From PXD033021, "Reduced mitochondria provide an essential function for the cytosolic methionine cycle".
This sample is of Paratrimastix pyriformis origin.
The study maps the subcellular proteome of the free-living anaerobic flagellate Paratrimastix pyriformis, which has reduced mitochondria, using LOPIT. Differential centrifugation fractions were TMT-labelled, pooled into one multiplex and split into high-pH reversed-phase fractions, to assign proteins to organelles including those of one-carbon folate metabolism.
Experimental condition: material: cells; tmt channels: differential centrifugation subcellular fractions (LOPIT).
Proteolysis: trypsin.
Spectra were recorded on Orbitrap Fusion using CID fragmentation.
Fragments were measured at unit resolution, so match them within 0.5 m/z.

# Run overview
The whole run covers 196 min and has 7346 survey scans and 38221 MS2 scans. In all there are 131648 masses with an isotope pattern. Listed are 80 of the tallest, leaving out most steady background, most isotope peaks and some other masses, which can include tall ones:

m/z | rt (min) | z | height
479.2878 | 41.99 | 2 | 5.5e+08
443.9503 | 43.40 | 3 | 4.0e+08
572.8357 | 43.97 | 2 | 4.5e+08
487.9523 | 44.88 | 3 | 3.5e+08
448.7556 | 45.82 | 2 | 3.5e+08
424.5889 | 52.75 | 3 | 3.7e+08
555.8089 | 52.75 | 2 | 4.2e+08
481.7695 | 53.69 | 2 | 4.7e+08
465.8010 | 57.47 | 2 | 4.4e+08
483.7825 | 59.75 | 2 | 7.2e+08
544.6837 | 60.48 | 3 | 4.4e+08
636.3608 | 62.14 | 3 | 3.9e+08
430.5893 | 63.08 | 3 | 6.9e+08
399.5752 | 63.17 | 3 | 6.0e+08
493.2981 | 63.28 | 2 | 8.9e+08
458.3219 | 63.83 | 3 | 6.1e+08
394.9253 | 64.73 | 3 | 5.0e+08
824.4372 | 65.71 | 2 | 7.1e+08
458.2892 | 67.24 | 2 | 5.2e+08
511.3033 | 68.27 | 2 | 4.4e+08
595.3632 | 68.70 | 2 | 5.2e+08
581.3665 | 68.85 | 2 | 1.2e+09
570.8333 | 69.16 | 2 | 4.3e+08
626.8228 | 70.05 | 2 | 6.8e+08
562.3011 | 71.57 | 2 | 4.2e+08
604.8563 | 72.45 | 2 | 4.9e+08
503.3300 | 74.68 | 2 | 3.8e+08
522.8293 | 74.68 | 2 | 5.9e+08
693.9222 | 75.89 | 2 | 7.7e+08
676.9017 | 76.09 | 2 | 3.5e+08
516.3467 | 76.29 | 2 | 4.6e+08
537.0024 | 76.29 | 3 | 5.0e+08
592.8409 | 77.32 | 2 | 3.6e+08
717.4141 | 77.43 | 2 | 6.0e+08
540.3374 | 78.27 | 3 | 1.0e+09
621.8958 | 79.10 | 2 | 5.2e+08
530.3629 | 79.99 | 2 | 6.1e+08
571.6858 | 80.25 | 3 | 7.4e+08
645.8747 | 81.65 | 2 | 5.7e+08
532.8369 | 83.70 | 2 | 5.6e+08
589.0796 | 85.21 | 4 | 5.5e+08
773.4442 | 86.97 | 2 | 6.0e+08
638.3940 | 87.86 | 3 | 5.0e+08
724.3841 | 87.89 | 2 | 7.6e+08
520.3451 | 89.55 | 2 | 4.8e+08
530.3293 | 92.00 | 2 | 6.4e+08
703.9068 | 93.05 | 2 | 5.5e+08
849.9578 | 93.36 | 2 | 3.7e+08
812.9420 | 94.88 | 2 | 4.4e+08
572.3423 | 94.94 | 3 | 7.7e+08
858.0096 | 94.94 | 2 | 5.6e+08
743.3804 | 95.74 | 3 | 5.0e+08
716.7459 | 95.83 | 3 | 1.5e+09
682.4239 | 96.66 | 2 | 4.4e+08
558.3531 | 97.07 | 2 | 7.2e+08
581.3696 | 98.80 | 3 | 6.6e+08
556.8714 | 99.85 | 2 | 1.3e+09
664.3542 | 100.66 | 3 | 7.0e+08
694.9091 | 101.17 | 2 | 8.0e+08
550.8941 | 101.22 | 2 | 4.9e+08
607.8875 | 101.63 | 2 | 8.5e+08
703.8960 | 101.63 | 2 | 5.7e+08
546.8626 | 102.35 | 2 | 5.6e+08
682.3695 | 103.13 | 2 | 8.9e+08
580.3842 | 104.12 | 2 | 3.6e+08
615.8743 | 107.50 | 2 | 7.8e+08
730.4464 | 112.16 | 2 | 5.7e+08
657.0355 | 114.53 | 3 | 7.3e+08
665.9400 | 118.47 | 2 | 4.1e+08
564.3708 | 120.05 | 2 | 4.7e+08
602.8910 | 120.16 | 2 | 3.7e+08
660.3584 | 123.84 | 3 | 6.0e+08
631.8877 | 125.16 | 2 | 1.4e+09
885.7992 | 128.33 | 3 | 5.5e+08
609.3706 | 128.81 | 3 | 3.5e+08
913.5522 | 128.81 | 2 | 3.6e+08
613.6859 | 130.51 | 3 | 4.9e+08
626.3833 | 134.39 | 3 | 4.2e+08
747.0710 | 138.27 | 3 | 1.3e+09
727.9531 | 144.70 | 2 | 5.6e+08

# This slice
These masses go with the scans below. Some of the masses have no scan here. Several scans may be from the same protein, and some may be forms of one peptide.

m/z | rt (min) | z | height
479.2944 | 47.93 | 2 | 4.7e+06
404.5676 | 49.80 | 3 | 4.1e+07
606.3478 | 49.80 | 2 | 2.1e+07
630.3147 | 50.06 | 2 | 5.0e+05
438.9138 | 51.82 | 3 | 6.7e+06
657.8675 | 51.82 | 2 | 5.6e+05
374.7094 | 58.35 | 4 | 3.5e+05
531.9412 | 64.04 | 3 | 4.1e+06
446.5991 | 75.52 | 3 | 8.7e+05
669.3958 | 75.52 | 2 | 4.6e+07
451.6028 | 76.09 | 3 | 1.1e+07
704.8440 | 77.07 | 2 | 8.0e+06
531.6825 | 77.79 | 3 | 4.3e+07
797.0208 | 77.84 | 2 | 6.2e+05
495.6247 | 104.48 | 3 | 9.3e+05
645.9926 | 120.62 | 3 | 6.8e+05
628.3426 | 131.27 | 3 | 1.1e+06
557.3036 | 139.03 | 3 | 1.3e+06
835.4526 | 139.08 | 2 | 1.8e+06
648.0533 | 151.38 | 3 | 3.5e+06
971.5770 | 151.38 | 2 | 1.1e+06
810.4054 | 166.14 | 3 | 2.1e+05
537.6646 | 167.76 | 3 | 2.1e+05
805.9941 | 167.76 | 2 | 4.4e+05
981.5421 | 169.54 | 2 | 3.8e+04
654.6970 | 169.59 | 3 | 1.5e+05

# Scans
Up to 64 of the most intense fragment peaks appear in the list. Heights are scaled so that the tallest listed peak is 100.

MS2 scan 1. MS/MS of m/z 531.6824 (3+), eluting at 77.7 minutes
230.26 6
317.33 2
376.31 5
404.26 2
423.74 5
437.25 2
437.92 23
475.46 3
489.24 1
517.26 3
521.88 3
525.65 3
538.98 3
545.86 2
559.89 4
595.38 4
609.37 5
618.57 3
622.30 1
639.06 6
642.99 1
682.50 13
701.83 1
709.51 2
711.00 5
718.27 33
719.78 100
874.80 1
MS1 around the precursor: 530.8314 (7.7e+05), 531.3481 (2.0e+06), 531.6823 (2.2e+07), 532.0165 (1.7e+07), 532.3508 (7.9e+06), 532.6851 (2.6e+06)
Candidates, best first:
#1 (tmt)-SSIK(tmt)PFVK(tmt), high
Fragment assignments:
  317.33 b1
  437.92 b4 2+
  475.46 y2
  517.26 b3
  538.98 y5 2+
  559.89 b6 2+
  595.38 y6 2+
  609.37 b7 2+
  639.06 y7 2+
  719.78 y4

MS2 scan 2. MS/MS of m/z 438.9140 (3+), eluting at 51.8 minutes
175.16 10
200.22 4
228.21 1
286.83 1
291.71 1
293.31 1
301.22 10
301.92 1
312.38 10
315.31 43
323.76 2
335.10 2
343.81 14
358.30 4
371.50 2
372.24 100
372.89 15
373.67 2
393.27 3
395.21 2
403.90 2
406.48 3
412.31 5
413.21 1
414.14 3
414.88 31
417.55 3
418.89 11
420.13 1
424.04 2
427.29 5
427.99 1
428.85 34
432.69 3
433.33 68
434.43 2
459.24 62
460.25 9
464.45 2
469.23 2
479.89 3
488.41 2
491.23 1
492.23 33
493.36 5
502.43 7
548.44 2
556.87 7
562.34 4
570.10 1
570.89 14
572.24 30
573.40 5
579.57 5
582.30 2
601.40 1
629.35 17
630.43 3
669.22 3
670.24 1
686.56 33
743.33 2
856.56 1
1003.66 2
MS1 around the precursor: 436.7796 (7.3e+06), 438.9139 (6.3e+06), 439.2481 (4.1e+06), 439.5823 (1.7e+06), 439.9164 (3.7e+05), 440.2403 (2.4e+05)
Candidates, best first:
#1 (tmt)-YVHNIFHR, high
Fragment assignments:
  175.16 y1
  312.38 y2
  315.31 b3 2+
  343.81 y5 2+
  372.24 b4 2+
  393.27 b1
  412.31 y6 2+
  428.85 b5 2+
  433.33 prec-H2O 3+
  459.24 y3
  460.25 y3 iso1
  492.23 b2
  493.36 b2 iso1
  502.43 b6 2+
  570.89 b7 2+
  572.24 y4
  573.40 y4 iso1
  629.35 b3
  630.43 b3 iso1
  686.56 y5

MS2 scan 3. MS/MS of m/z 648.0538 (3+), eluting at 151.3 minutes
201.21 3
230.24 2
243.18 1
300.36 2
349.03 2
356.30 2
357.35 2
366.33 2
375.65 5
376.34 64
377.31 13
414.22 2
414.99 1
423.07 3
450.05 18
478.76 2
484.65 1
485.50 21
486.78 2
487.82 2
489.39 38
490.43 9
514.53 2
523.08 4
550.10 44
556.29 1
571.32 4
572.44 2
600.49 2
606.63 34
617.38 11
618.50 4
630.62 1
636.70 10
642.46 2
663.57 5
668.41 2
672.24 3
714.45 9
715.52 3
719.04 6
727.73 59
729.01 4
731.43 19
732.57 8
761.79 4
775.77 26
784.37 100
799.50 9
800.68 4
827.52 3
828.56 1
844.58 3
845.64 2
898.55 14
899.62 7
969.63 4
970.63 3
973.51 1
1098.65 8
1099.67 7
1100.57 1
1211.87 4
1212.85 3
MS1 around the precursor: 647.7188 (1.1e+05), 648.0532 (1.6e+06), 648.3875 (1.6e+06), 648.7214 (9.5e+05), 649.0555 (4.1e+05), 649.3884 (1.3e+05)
Candidates, best first:
#1 (tmt)-LLDPMVAELNQLK(tmt), high
Fragment assignments:
  366.33 y4 2+
  376.34 y1
  377.31 y1 iso1
  450.05 b6 2+
  485.50 b7 2+
  489.39 y2
  490.43 y2 iso1
  523.08 y7 2+
  550.10 b8 2+
  571.32 b3
  572.44 b3 iso1
  606.63 b9 2+
  617.38 y3
  618.50 y3 iso1
  663.57 b10 2+
  668.41 b4
  714.45 y4-NH3
  715.52 y4-NH3 iso1
  727.73 b11 2+
  731.43 y4
  732.57 y4 iso1
  784.37 b12 2+
  799.50 b5
  827.52 y5-NH3
  828.56 y5-NH3 iso1
  844.58 y5
  845.64 y5 iso1
  898.55 b6
  899.62 b6 iso1
  969.63 b7
  970.63 b7 iso1
  1098.65 b8
  1099.67 b8 iso1

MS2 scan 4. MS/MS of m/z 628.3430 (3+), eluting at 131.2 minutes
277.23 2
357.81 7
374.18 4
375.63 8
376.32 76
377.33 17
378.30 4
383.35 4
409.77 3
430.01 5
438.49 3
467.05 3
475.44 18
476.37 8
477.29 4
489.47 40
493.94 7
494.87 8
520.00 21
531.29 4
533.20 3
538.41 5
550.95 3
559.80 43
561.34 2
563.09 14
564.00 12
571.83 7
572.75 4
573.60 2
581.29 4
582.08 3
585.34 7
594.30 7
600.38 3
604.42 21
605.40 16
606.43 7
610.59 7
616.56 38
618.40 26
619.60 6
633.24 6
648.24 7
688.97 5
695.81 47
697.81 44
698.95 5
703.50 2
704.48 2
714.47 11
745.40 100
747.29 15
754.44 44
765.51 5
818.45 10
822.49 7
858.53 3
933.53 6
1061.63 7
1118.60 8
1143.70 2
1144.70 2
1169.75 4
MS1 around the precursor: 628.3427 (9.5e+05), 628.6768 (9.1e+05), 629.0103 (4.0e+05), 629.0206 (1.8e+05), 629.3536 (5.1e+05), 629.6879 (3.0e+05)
Candidates, best first:
#1 (tmt)-WTMVADQGFELK(tmt), high
Fragment assignments:
  376.32 y1
  377.33 y1 iso1
  489.47 y2
  531.29 b7 2+
  559.80 b8 2+
  618.40 y3
  697.81 b10 2+
  745.40 b11-H2O 2+
  754.44 b11 2+
  765.51 y4
  818.45 b5
  822.49 y5
  933.53 b6
  1061.63 b7
  1118.60 b8

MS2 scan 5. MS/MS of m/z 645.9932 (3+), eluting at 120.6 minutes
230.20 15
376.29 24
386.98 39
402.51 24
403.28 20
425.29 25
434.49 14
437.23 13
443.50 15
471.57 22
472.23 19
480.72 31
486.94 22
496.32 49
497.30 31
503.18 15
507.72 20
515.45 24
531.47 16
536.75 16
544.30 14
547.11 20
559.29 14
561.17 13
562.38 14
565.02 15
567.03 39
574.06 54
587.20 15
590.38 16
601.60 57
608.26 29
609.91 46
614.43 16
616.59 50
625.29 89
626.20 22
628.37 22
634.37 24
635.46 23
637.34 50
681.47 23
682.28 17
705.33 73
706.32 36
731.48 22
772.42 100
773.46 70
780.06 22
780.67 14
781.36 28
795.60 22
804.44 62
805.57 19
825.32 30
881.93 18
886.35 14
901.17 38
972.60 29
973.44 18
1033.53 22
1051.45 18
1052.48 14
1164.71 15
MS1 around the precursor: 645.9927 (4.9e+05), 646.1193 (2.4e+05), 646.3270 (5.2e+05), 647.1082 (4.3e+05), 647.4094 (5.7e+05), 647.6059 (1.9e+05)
Candidates, best first:
#1 (tmt)-C(cam)LSDVC(cam)SLFEAHLR, high
Fragment assignments:
  386.98 y6 2+
  425.29 y3
  443.50 y7 2+
  486.94 y8 2+
  496.32 y4
  503.18 b2
  562.38 a3
  567.03 y9 2+
  574.06 b8-H2O 2+
  590.38 b3
  616.59 y10 2+
  625.29 y5
  626.20 y5 iso1
  705.33 b4
  706.32 b4 iso1
  772.42 y6
  804.44 b5
  805.57 b5 iso1
  972.60 y8
  973.44 y8 iso1
  1051.45 b7
  1052.48 b7 iso1
  1164.71 b8

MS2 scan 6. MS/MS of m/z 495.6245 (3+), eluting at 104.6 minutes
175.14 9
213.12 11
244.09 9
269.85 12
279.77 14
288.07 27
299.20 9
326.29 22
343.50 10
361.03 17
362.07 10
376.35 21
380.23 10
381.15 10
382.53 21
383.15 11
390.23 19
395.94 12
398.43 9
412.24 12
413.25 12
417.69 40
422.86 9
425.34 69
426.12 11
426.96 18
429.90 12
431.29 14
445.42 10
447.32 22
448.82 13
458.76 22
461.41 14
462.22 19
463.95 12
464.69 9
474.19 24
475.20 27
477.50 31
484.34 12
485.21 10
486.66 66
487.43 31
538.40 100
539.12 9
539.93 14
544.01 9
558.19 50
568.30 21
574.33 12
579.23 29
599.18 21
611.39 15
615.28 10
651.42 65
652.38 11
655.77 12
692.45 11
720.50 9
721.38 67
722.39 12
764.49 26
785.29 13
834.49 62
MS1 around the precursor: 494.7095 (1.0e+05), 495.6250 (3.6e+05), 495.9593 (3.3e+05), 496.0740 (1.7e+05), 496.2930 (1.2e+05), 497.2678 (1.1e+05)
Candidates, best first:
#1 (tmt)-C(cam)PAYLILHLR, high
Fragment assignments:
  175.14 y1
  326.29 y5 2+
  390.23 b1
  417.69 b5 2+
  425.34 y3
  538.40 y4
  558.19 b3
  651.42 y5
  652.38 y5 iso1
  721.38 b4
  722.39 b4 iso1
  764.49 y6
  834.49 b5

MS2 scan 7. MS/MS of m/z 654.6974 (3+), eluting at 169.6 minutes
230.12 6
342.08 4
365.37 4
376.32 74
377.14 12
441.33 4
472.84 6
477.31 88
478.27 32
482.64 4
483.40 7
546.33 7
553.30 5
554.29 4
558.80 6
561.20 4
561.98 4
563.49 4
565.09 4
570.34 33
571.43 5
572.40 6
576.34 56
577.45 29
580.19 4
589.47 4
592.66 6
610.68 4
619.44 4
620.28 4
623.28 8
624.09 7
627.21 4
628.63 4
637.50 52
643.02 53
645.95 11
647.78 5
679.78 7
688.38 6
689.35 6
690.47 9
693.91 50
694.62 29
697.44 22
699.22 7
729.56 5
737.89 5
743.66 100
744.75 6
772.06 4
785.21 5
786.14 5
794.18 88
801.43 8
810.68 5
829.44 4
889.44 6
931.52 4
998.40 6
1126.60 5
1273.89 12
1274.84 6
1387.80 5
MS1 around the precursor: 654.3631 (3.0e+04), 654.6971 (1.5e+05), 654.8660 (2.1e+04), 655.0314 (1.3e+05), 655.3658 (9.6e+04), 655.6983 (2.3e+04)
Candidates, best first:
#1 DNINIEEAVQFLVTK(tmt), high
Fragment assignments:
  230.12 b2
  376.32 y1
  377.14 y1 iso1
  477.31 y2
  478.27 y2 iso1
  553.30 b5-NH3
  570.34 b5
  571.43 b5 iso1
  576.34 y3
  637.50 b11 2+
  693.91 b12 2+
  699.22 b6
  743.66 b13 2+
  794.18 b14 2+
  810.68 y12 2+
  998.40 b9
  1126.60 b10
  1273.89 b11
  1274.84 b11 iso1

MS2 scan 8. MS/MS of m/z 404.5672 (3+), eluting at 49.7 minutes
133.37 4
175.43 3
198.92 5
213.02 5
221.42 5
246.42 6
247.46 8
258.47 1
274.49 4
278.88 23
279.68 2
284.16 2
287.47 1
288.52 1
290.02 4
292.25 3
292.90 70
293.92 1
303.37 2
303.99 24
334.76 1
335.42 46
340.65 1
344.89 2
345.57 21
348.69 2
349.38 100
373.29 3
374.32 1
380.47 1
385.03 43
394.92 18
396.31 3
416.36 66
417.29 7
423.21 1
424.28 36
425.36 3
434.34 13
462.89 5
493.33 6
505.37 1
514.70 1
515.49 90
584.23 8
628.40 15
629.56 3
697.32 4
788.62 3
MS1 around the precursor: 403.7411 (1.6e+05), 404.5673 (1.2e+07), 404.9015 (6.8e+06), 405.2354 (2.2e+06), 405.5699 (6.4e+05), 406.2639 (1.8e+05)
Candidates, best first:
#1 (tmt)-GHC(cam)LVAGIR, high
Fragment assignments:
  292.90 b3 2+
  349.38 b4 2+
  394.92 y7 2+
  396.31 a2
  416.36 y4
  417.29 y4 iso1
  424.28 b2
  425.36 b2 iso1
  434.34 b6 2+
  462.89 b7 2+
  515.49 y5
  584.23 b3
  628.40 y6
  629.56 y6 iso1
  697.32 b4
  788.62 y7

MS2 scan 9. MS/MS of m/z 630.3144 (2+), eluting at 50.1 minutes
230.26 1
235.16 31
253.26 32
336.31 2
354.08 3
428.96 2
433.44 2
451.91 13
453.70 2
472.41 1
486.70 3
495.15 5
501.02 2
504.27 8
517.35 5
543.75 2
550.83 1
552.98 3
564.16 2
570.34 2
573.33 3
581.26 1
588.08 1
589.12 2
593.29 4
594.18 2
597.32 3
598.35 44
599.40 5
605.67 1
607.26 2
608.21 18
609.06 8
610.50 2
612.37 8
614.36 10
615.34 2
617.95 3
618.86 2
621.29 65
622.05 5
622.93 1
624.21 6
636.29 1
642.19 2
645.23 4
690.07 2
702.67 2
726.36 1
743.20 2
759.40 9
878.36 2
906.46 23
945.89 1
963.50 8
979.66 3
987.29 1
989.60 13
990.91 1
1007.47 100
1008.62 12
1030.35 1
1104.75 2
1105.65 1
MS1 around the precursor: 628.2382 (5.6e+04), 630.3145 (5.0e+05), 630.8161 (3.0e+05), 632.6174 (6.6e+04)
Candidates, best first:
#1 (tmt)-GTEQGGFTPH, high
Fragment assignments:
  235.16 y2-H2O
  253.26 y2
  336.31 y3-H2O
  354.08 y3
  517.35 b3
  597.32 y6-H2O
  621.29 prec-H2O 2+
  645.23 b4
  759.40 b6
  906.46 b7
  989.60 b8-H2O
  1007.47 b8
  1008.62 b8 iso1
  1104.75 b9
  1105.65 b9 iso1

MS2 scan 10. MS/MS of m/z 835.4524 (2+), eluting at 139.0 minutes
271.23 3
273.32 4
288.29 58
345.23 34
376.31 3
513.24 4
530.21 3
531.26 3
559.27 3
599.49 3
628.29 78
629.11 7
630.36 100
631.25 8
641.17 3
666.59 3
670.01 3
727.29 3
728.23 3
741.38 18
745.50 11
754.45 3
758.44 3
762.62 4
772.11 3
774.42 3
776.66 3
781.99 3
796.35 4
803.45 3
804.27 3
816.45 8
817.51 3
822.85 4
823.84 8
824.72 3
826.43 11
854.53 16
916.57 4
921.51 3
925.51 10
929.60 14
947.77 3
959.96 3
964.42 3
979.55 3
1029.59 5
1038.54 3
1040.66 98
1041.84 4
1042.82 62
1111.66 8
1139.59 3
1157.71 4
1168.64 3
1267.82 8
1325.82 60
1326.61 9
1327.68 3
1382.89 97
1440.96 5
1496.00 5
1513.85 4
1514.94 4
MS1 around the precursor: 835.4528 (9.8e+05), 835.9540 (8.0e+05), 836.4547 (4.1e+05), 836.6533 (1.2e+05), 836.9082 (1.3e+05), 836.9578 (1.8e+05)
Candidates, best first:
#1 (tmt)-DPADILADAGVDLR, high
Fragment assignments:
  271.23 y2-NH3
  288.29 y2
  345.23 b1
  513.24 b3
  559.27 y5
  628.29 b4
  629.11 b4 iso1
  630.36 y6
  631.25 y6 iso1
  741.38 b5
  745.50 y7
  816.45 y8
  817.51 y8 iso1
  854.53 b6
  925.51 b7
  929.60 y9
  1040.66 b8
  1041.84 b8 iso1
  1042.82 y10
  1111.66 b9
  1139.59 y11-H2O
  1157.71 y11
  1168.64 b10
  1267.82 b11
  1325.82 y13
  1382.89 b12
  1496.00 b13

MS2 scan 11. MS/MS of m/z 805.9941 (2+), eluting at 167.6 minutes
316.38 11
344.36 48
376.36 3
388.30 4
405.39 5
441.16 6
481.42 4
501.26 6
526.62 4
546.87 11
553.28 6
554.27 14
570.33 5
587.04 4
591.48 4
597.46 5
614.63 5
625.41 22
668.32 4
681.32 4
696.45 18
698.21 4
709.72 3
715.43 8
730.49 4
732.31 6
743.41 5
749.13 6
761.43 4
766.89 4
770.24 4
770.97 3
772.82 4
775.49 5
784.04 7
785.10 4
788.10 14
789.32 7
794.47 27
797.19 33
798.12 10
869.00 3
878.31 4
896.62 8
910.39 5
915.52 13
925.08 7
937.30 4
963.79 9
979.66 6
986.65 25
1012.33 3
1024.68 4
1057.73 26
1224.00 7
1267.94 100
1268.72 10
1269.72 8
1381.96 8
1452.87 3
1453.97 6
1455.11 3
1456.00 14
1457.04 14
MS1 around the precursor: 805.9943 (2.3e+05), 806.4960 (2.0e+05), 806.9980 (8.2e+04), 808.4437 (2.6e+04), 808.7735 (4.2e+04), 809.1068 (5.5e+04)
Candidates, best first:
#1 (tmt)-NPLAALSTILGVGR, high
Fragment assignments:
  316.38 a1
  344.36 b1
  388.30 y4
  441.16 b2
  501.26 y5
  554.27 b3
  614.63 y6
  625.41 b4
  668.32 a5
  696.45 b5
  715.43 y7
  797.19 prec-H2O 2+
  896.62 b7
  915.52 y9
  979.66 b8-H2O
  986.65 y10
  1057.73 y11
  1267.94 y13

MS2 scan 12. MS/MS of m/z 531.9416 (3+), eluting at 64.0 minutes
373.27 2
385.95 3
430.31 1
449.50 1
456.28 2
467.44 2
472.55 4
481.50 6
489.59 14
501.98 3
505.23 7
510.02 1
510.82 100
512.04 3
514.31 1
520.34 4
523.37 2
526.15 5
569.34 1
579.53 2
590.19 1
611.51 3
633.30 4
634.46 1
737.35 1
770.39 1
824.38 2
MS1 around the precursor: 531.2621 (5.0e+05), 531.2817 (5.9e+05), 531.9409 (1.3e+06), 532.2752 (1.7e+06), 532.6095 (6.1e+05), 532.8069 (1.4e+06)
Candidates, best first:
#1 (tmt)-M(ox)VNFSHIM(ox)PTR, high
Fragment assignments:
  385.95 y6 2+
  481.50 b6 2+
  520.34 y4
  611.51 b8 2+
  633.30 y5
  634.46 y5 iso1
  770.39 y6
  824.38 b5

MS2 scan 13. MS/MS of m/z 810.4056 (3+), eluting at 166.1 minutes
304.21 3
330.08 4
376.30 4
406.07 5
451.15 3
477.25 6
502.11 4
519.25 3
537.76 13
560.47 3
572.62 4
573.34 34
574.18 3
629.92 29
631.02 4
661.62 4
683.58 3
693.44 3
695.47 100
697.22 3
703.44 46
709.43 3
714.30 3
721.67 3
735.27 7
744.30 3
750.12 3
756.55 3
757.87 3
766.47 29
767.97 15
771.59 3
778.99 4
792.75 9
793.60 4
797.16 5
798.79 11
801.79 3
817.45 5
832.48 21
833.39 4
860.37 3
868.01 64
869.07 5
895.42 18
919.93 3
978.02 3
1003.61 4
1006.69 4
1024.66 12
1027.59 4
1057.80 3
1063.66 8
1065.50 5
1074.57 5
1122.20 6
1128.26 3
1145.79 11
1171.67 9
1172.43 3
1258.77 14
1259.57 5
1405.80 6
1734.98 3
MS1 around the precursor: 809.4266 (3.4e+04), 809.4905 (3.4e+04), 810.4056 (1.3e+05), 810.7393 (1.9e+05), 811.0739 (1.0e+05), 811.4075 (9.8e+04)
Candidates, best first:
#1 (tmt)-AASTQEWAALFEEAPFFER, high
Fragment assignments:
  304.21 y2
  537.76 b8 2+
  560.47 b4
  573.34 b9 2+
  629.92 b10 2+
  695.47 y5
  703.44 b11 2+
  766.47 y6
  767.97 b12 2+
  798.79 y13-NH3 2+
  817.45 b6
  832.48 b13 2+
  868.01 b14 2+
  895.42 y7
  1003.61 b7
  1024.66 y8
  1063.66 b17 2+
  1074.57 b8
  1128.26 b18 2+
  1145.79 b9
  1171.67 y9
  1258.77 b10
  1259.57 b10 iso1
  1405.80 b11
  1734.98 b14

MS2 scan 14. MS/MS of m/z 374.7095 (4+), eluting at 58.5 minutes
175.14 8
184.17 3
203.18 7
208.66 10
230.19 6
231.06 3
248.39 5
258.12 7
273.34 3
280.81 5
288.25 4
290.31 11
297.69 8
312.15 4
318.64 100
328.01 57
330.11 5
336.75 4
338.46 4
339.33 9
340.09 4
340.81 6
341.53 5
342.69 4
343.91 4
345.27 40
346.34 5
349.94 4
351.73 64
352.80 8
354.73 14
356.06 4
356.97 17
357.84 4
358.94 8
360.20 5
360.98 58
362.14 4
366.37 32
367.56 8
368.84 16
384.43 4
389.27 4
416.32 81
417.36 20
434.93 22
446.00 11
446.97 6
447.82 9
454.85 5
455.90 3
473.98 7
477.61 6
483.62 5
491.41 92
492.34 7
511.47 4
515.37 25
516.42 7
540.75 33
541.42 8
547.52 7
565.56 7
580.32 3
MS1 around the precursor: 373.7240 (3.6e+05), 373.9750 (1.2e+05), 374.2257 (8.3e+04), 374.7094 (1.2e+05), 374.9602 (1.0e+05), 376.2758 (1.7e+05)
Relative to scan 8, this peptide measures about 284.13 Da heavier. Recurring here: scan 8's y4 and y5. Moved by the same mass, divided by the ion's charge: that scan's b3 2+ to 434.93 (b5 2+ here), b4 2+ to 491.41 (b6 2+ here).
Candidates, best first:
#1 (tmt)-HFGHC(cam)LVAGIR, high
Fragment assignments:
  175.14 y1
  208.66 y4 2+
  288.25 y2
  290.31 b5 3+
  328.01 b6 3+
  339.33 a1
  345.27 y3
  354.73 b4 2+
  360.98 b7 3+
  416.32 y4
  417.36 y4 iso1
  434.93 b5 2+
  491.41 b6 2+
  515.37 y5
  516.42 y5 iso1
  540.75 b7 2+

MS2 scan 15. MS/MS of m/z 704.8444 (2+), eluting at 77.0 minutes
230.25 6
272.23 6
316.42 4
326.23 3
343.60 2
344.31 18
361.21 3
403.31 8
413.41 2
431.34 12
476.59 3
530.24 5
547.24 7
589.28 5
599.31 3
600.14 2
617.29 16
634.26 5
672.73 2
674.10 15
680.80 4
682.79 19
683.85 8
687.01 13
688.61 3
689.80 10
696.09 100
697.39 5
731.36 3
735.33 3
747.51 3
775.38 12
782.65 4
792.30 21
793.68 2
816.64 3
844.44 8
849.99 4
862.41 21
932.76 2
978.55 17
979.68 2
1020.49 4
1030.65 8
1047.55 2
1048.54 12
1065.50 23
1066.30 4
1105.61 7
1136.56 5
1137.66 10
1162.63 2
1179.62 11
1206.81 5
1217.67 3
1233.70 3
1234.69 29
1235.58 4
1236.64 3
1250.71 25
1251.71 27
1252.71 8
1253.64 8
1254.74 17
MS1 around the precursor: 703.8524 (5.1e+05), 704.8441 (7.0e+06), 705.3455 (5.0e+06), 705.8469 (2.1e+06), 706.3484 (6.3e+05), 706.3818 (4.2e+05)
Candidates, best first:
#1 (tmt)-NSWGTSWGER, high
Fragment assignments:
  316.42 a1
  344.31 b1
  361.21 y3
  403.31 a2
  413.41 b2-H2O
  431.34 b2
  530.24 y4-NH3
  547.24 y4
  589.28 a3
  599.31 b3-H2O
  617.29 b3
  634.26 y5
  674.10 b4
  696.09 prec-H2O 2+
  735.33 y6
  747.51 a5
  775.38 b5
  792.30 y7
  844.44 b6-H2O
  862.41 b6
  978.55 y8
  979.68 y8 iso1
  1020.49 a7
  1030.65 b7-H2O
  1047.55 y9-H2O
  1048.54 b7
  1065.50 y9
  1066.30 y9 iso1
  1105.61 b8
  1217.67 b9-NH3
  1234.69 b9
  1235.58 b9 iso1

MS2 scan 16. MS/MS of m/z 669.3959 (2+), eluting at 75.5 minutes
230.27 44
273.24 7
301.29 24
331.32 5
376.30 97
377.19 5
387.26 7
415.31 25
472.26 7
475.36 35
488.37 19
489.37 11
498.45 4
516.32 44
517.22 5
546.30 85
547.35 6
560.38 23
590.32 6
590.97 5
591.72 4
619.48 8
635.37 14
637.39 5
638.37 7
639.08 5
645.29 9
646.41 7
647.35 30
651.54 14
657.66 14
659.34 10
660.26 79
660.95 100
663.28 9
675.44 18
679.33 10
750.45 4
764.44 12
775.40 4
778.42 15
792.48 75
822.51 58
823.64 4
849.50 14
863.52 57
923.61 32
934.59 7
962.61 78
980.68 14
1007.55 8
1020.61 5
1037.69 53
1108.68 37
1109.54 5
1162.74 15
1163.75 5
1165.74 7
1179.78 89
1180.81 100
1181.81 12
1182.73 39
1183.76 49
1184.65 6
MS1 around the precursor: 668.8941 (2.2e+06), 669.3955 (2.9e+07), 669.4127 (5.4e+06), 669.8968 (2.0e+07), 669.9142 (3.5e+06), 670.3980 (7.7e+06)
Candidates, best first:
#1 (tmt)-ANTFEAVK(tmt), high
Fragment assignments:
  273.24 a1
  301.29 b1
  376.30 y1
  377.19 y1 iso1
  387.26 a2
  415.31 b2
  475.36 y2
  488.37 a3
  498.45 b3-H2O
  516.32 b3
  517.22 b3 iso1
  546.30 y3
  547.35 y3 iso1
  635.37 a4
  660.26 prec-H2O 2+
  663.28 b4
  675.44 y4
  764.44 a5
  775.40 b5-NH3
  792.48 b5
  822.51 y5
  823.64 y5 iso1
  863.52 b6
  923.61 y6
  934.59 a7
  962.61 b7
  1020.61 y7-NH3
  1037.69 y7

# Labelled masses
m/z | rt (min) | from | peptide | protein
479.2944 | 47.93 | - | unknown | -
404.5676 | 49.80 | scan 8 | (tmt)-GHC(cam)LVAGIR | 60S ribosomal protein RL27 (A0ABQ8UVH3)
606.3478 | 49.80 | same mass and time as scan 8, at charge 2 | (tmt)-GHC(cam)LVAGIR | 60S ribosomal protein RL27 (A0ABQ8UVH3)
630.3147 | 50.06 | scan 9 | (tmt)-GTEQGGFTPH | polynucleotide adenylyltransferase (A0ABQ8UFN2)
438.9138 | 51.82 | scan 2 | (tmt)-YVHNIFHR | Ras-related protein Rab (A0ABQ8UNR5)
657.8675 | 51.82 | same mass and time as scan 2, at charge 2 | (tmt)-YVHNIFHR | Ras-related protein Rab (A0ABQ8UNR5)
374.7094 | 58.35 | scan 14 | (tmt)-HFGHC(cam)LVAGIR | 60S ribosomal protein RL27 (A0ABQ8UVH3)
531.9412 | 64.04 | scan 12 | (tmt)-M(ox)VNFSHIM(ox)PTR | 60S ribosomal protein RL27 (A0ABQ8UVH3)
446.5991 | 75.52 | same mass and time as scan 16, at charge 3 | (tmt)-ANTFEAVK(tmt) | Ras-related protein Rab (A0ABQ8UNR5)
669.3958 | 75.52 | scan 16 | (tmt)-ANTFEAVK(tmt) | Ras-related protein Rab (A0ABQ8UNR5)
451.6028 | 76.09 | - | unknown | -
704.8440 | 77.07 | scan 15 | (tmt)-NSWGTSWGER | Dipeptidyl peptidase 1 (A0ABQ8UV17)
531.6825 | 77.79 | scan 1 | (tmt)-SSIK(tmt)PFVK(tmt) | 60S ribosomal protein RL27 (A0ABQ8UVH3)
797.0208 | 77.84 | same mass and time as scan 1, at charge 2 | (tmt)-SSIK(tmt)PFVK(tmt) | 60S ribosomal protein RL27 (A0ABQ8UVH3)
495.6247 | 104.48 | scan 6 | (tmt)-C(cam)PAYLILHLR | polynucleotide adenylyltransferase (A0ABQ8UFN2)
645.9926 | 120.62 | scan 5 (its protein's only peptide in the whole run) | (tmt)-C(cam)LSDVC(cam)SLFEAHLR | Enhancer of rudimentary family protein (A0ABQ8ULH1) (rests on one peptide)
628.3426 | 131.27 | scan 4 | (tmt)-WTMVADQGFELK(tmt) | Dipeptidyl peptidase 1 (A0ABQ8UV17)
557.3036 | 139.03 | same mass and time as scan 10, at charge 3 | (tmt)-DPADILADAGVDLR | Oligoendopeptidase F (A0ABQ8UG04)
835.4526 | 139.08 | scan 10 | (tmt)-DPADILADAGVDLR | Oligoendopeptidase F (A0ABQ8UG04)
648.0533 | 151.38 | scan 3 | (tmt)-LLDPMVAELNQLK(tmt) | Oligoendopeptidase F (A0ABQ8UG04)
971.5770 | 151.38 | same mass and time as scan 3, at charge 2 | (tmt)-LLDPMVAELNQLK(tmt) | Oligoendopeptidase F (A0ABQ8UG04)
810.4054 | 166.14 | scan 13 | (tmt)-AASTQEWAALFEEAPFFER | polynucleotide adenylyltransferase (A0ABQ8UFN2)
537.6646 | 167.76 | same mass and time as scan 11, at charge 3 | (tmt)-NPLAALSTILGVGR | polynucleotide adenylyltransferase (A0ABQ8UFN2)
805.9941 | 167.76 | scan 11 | (tmt)-NPLAALSTILGVGR | polynucleotide adenylyltransferase (A0ABQ8UFN2)
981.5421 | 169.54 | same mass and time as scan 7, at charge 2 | DNINIEEAVQFLVTK(tmt) | Ras-related protein Rab (A0ABQ8UNR5)
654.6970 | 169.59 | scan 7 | DNINIEEAVQFLVTK(tmt) | Ras-related protein Rab (A0ABQ8UNR5)

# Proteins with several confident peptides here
- Scans 1, 8, 12 and 14: 4 peptides of 60S ribosomal protein RL27 (PAPYR_1098, A0ABQ8UVH3). These scans cover residues 36-46 and 65-83 of its 134 residues.
- Scans 2, 7 and 16: 3 peptides of Ras-related protein Rab (PAPYR_3083, A0ABQ8UNR5). These scans cover residues 36-43, 102-109 and 169-183 of its 224 residues.
- Scans 3 and 10: 2 peptides of Oligoendopeptidase F (PAPYR_8097, A0ABQ8UG04). These scans cover residues 33-45 and 590-603 of its 629 residues.
- Scans 4 and 15: 2 peptides of Dipeptidyl peptidase 1 (PAPYR_160, A0ABQ8UV17). These scans cover residues 30-41 and 392-401 of its 492 residues.
- Scans 6, 9, 11 and 13: 4 peptides of polynucleotide adenylyltransferase (PAPYR_7757, A0ABQ8UFN2). These scans cover residues 485-498, 813-822 and 1299-1327 of its 1525 residues.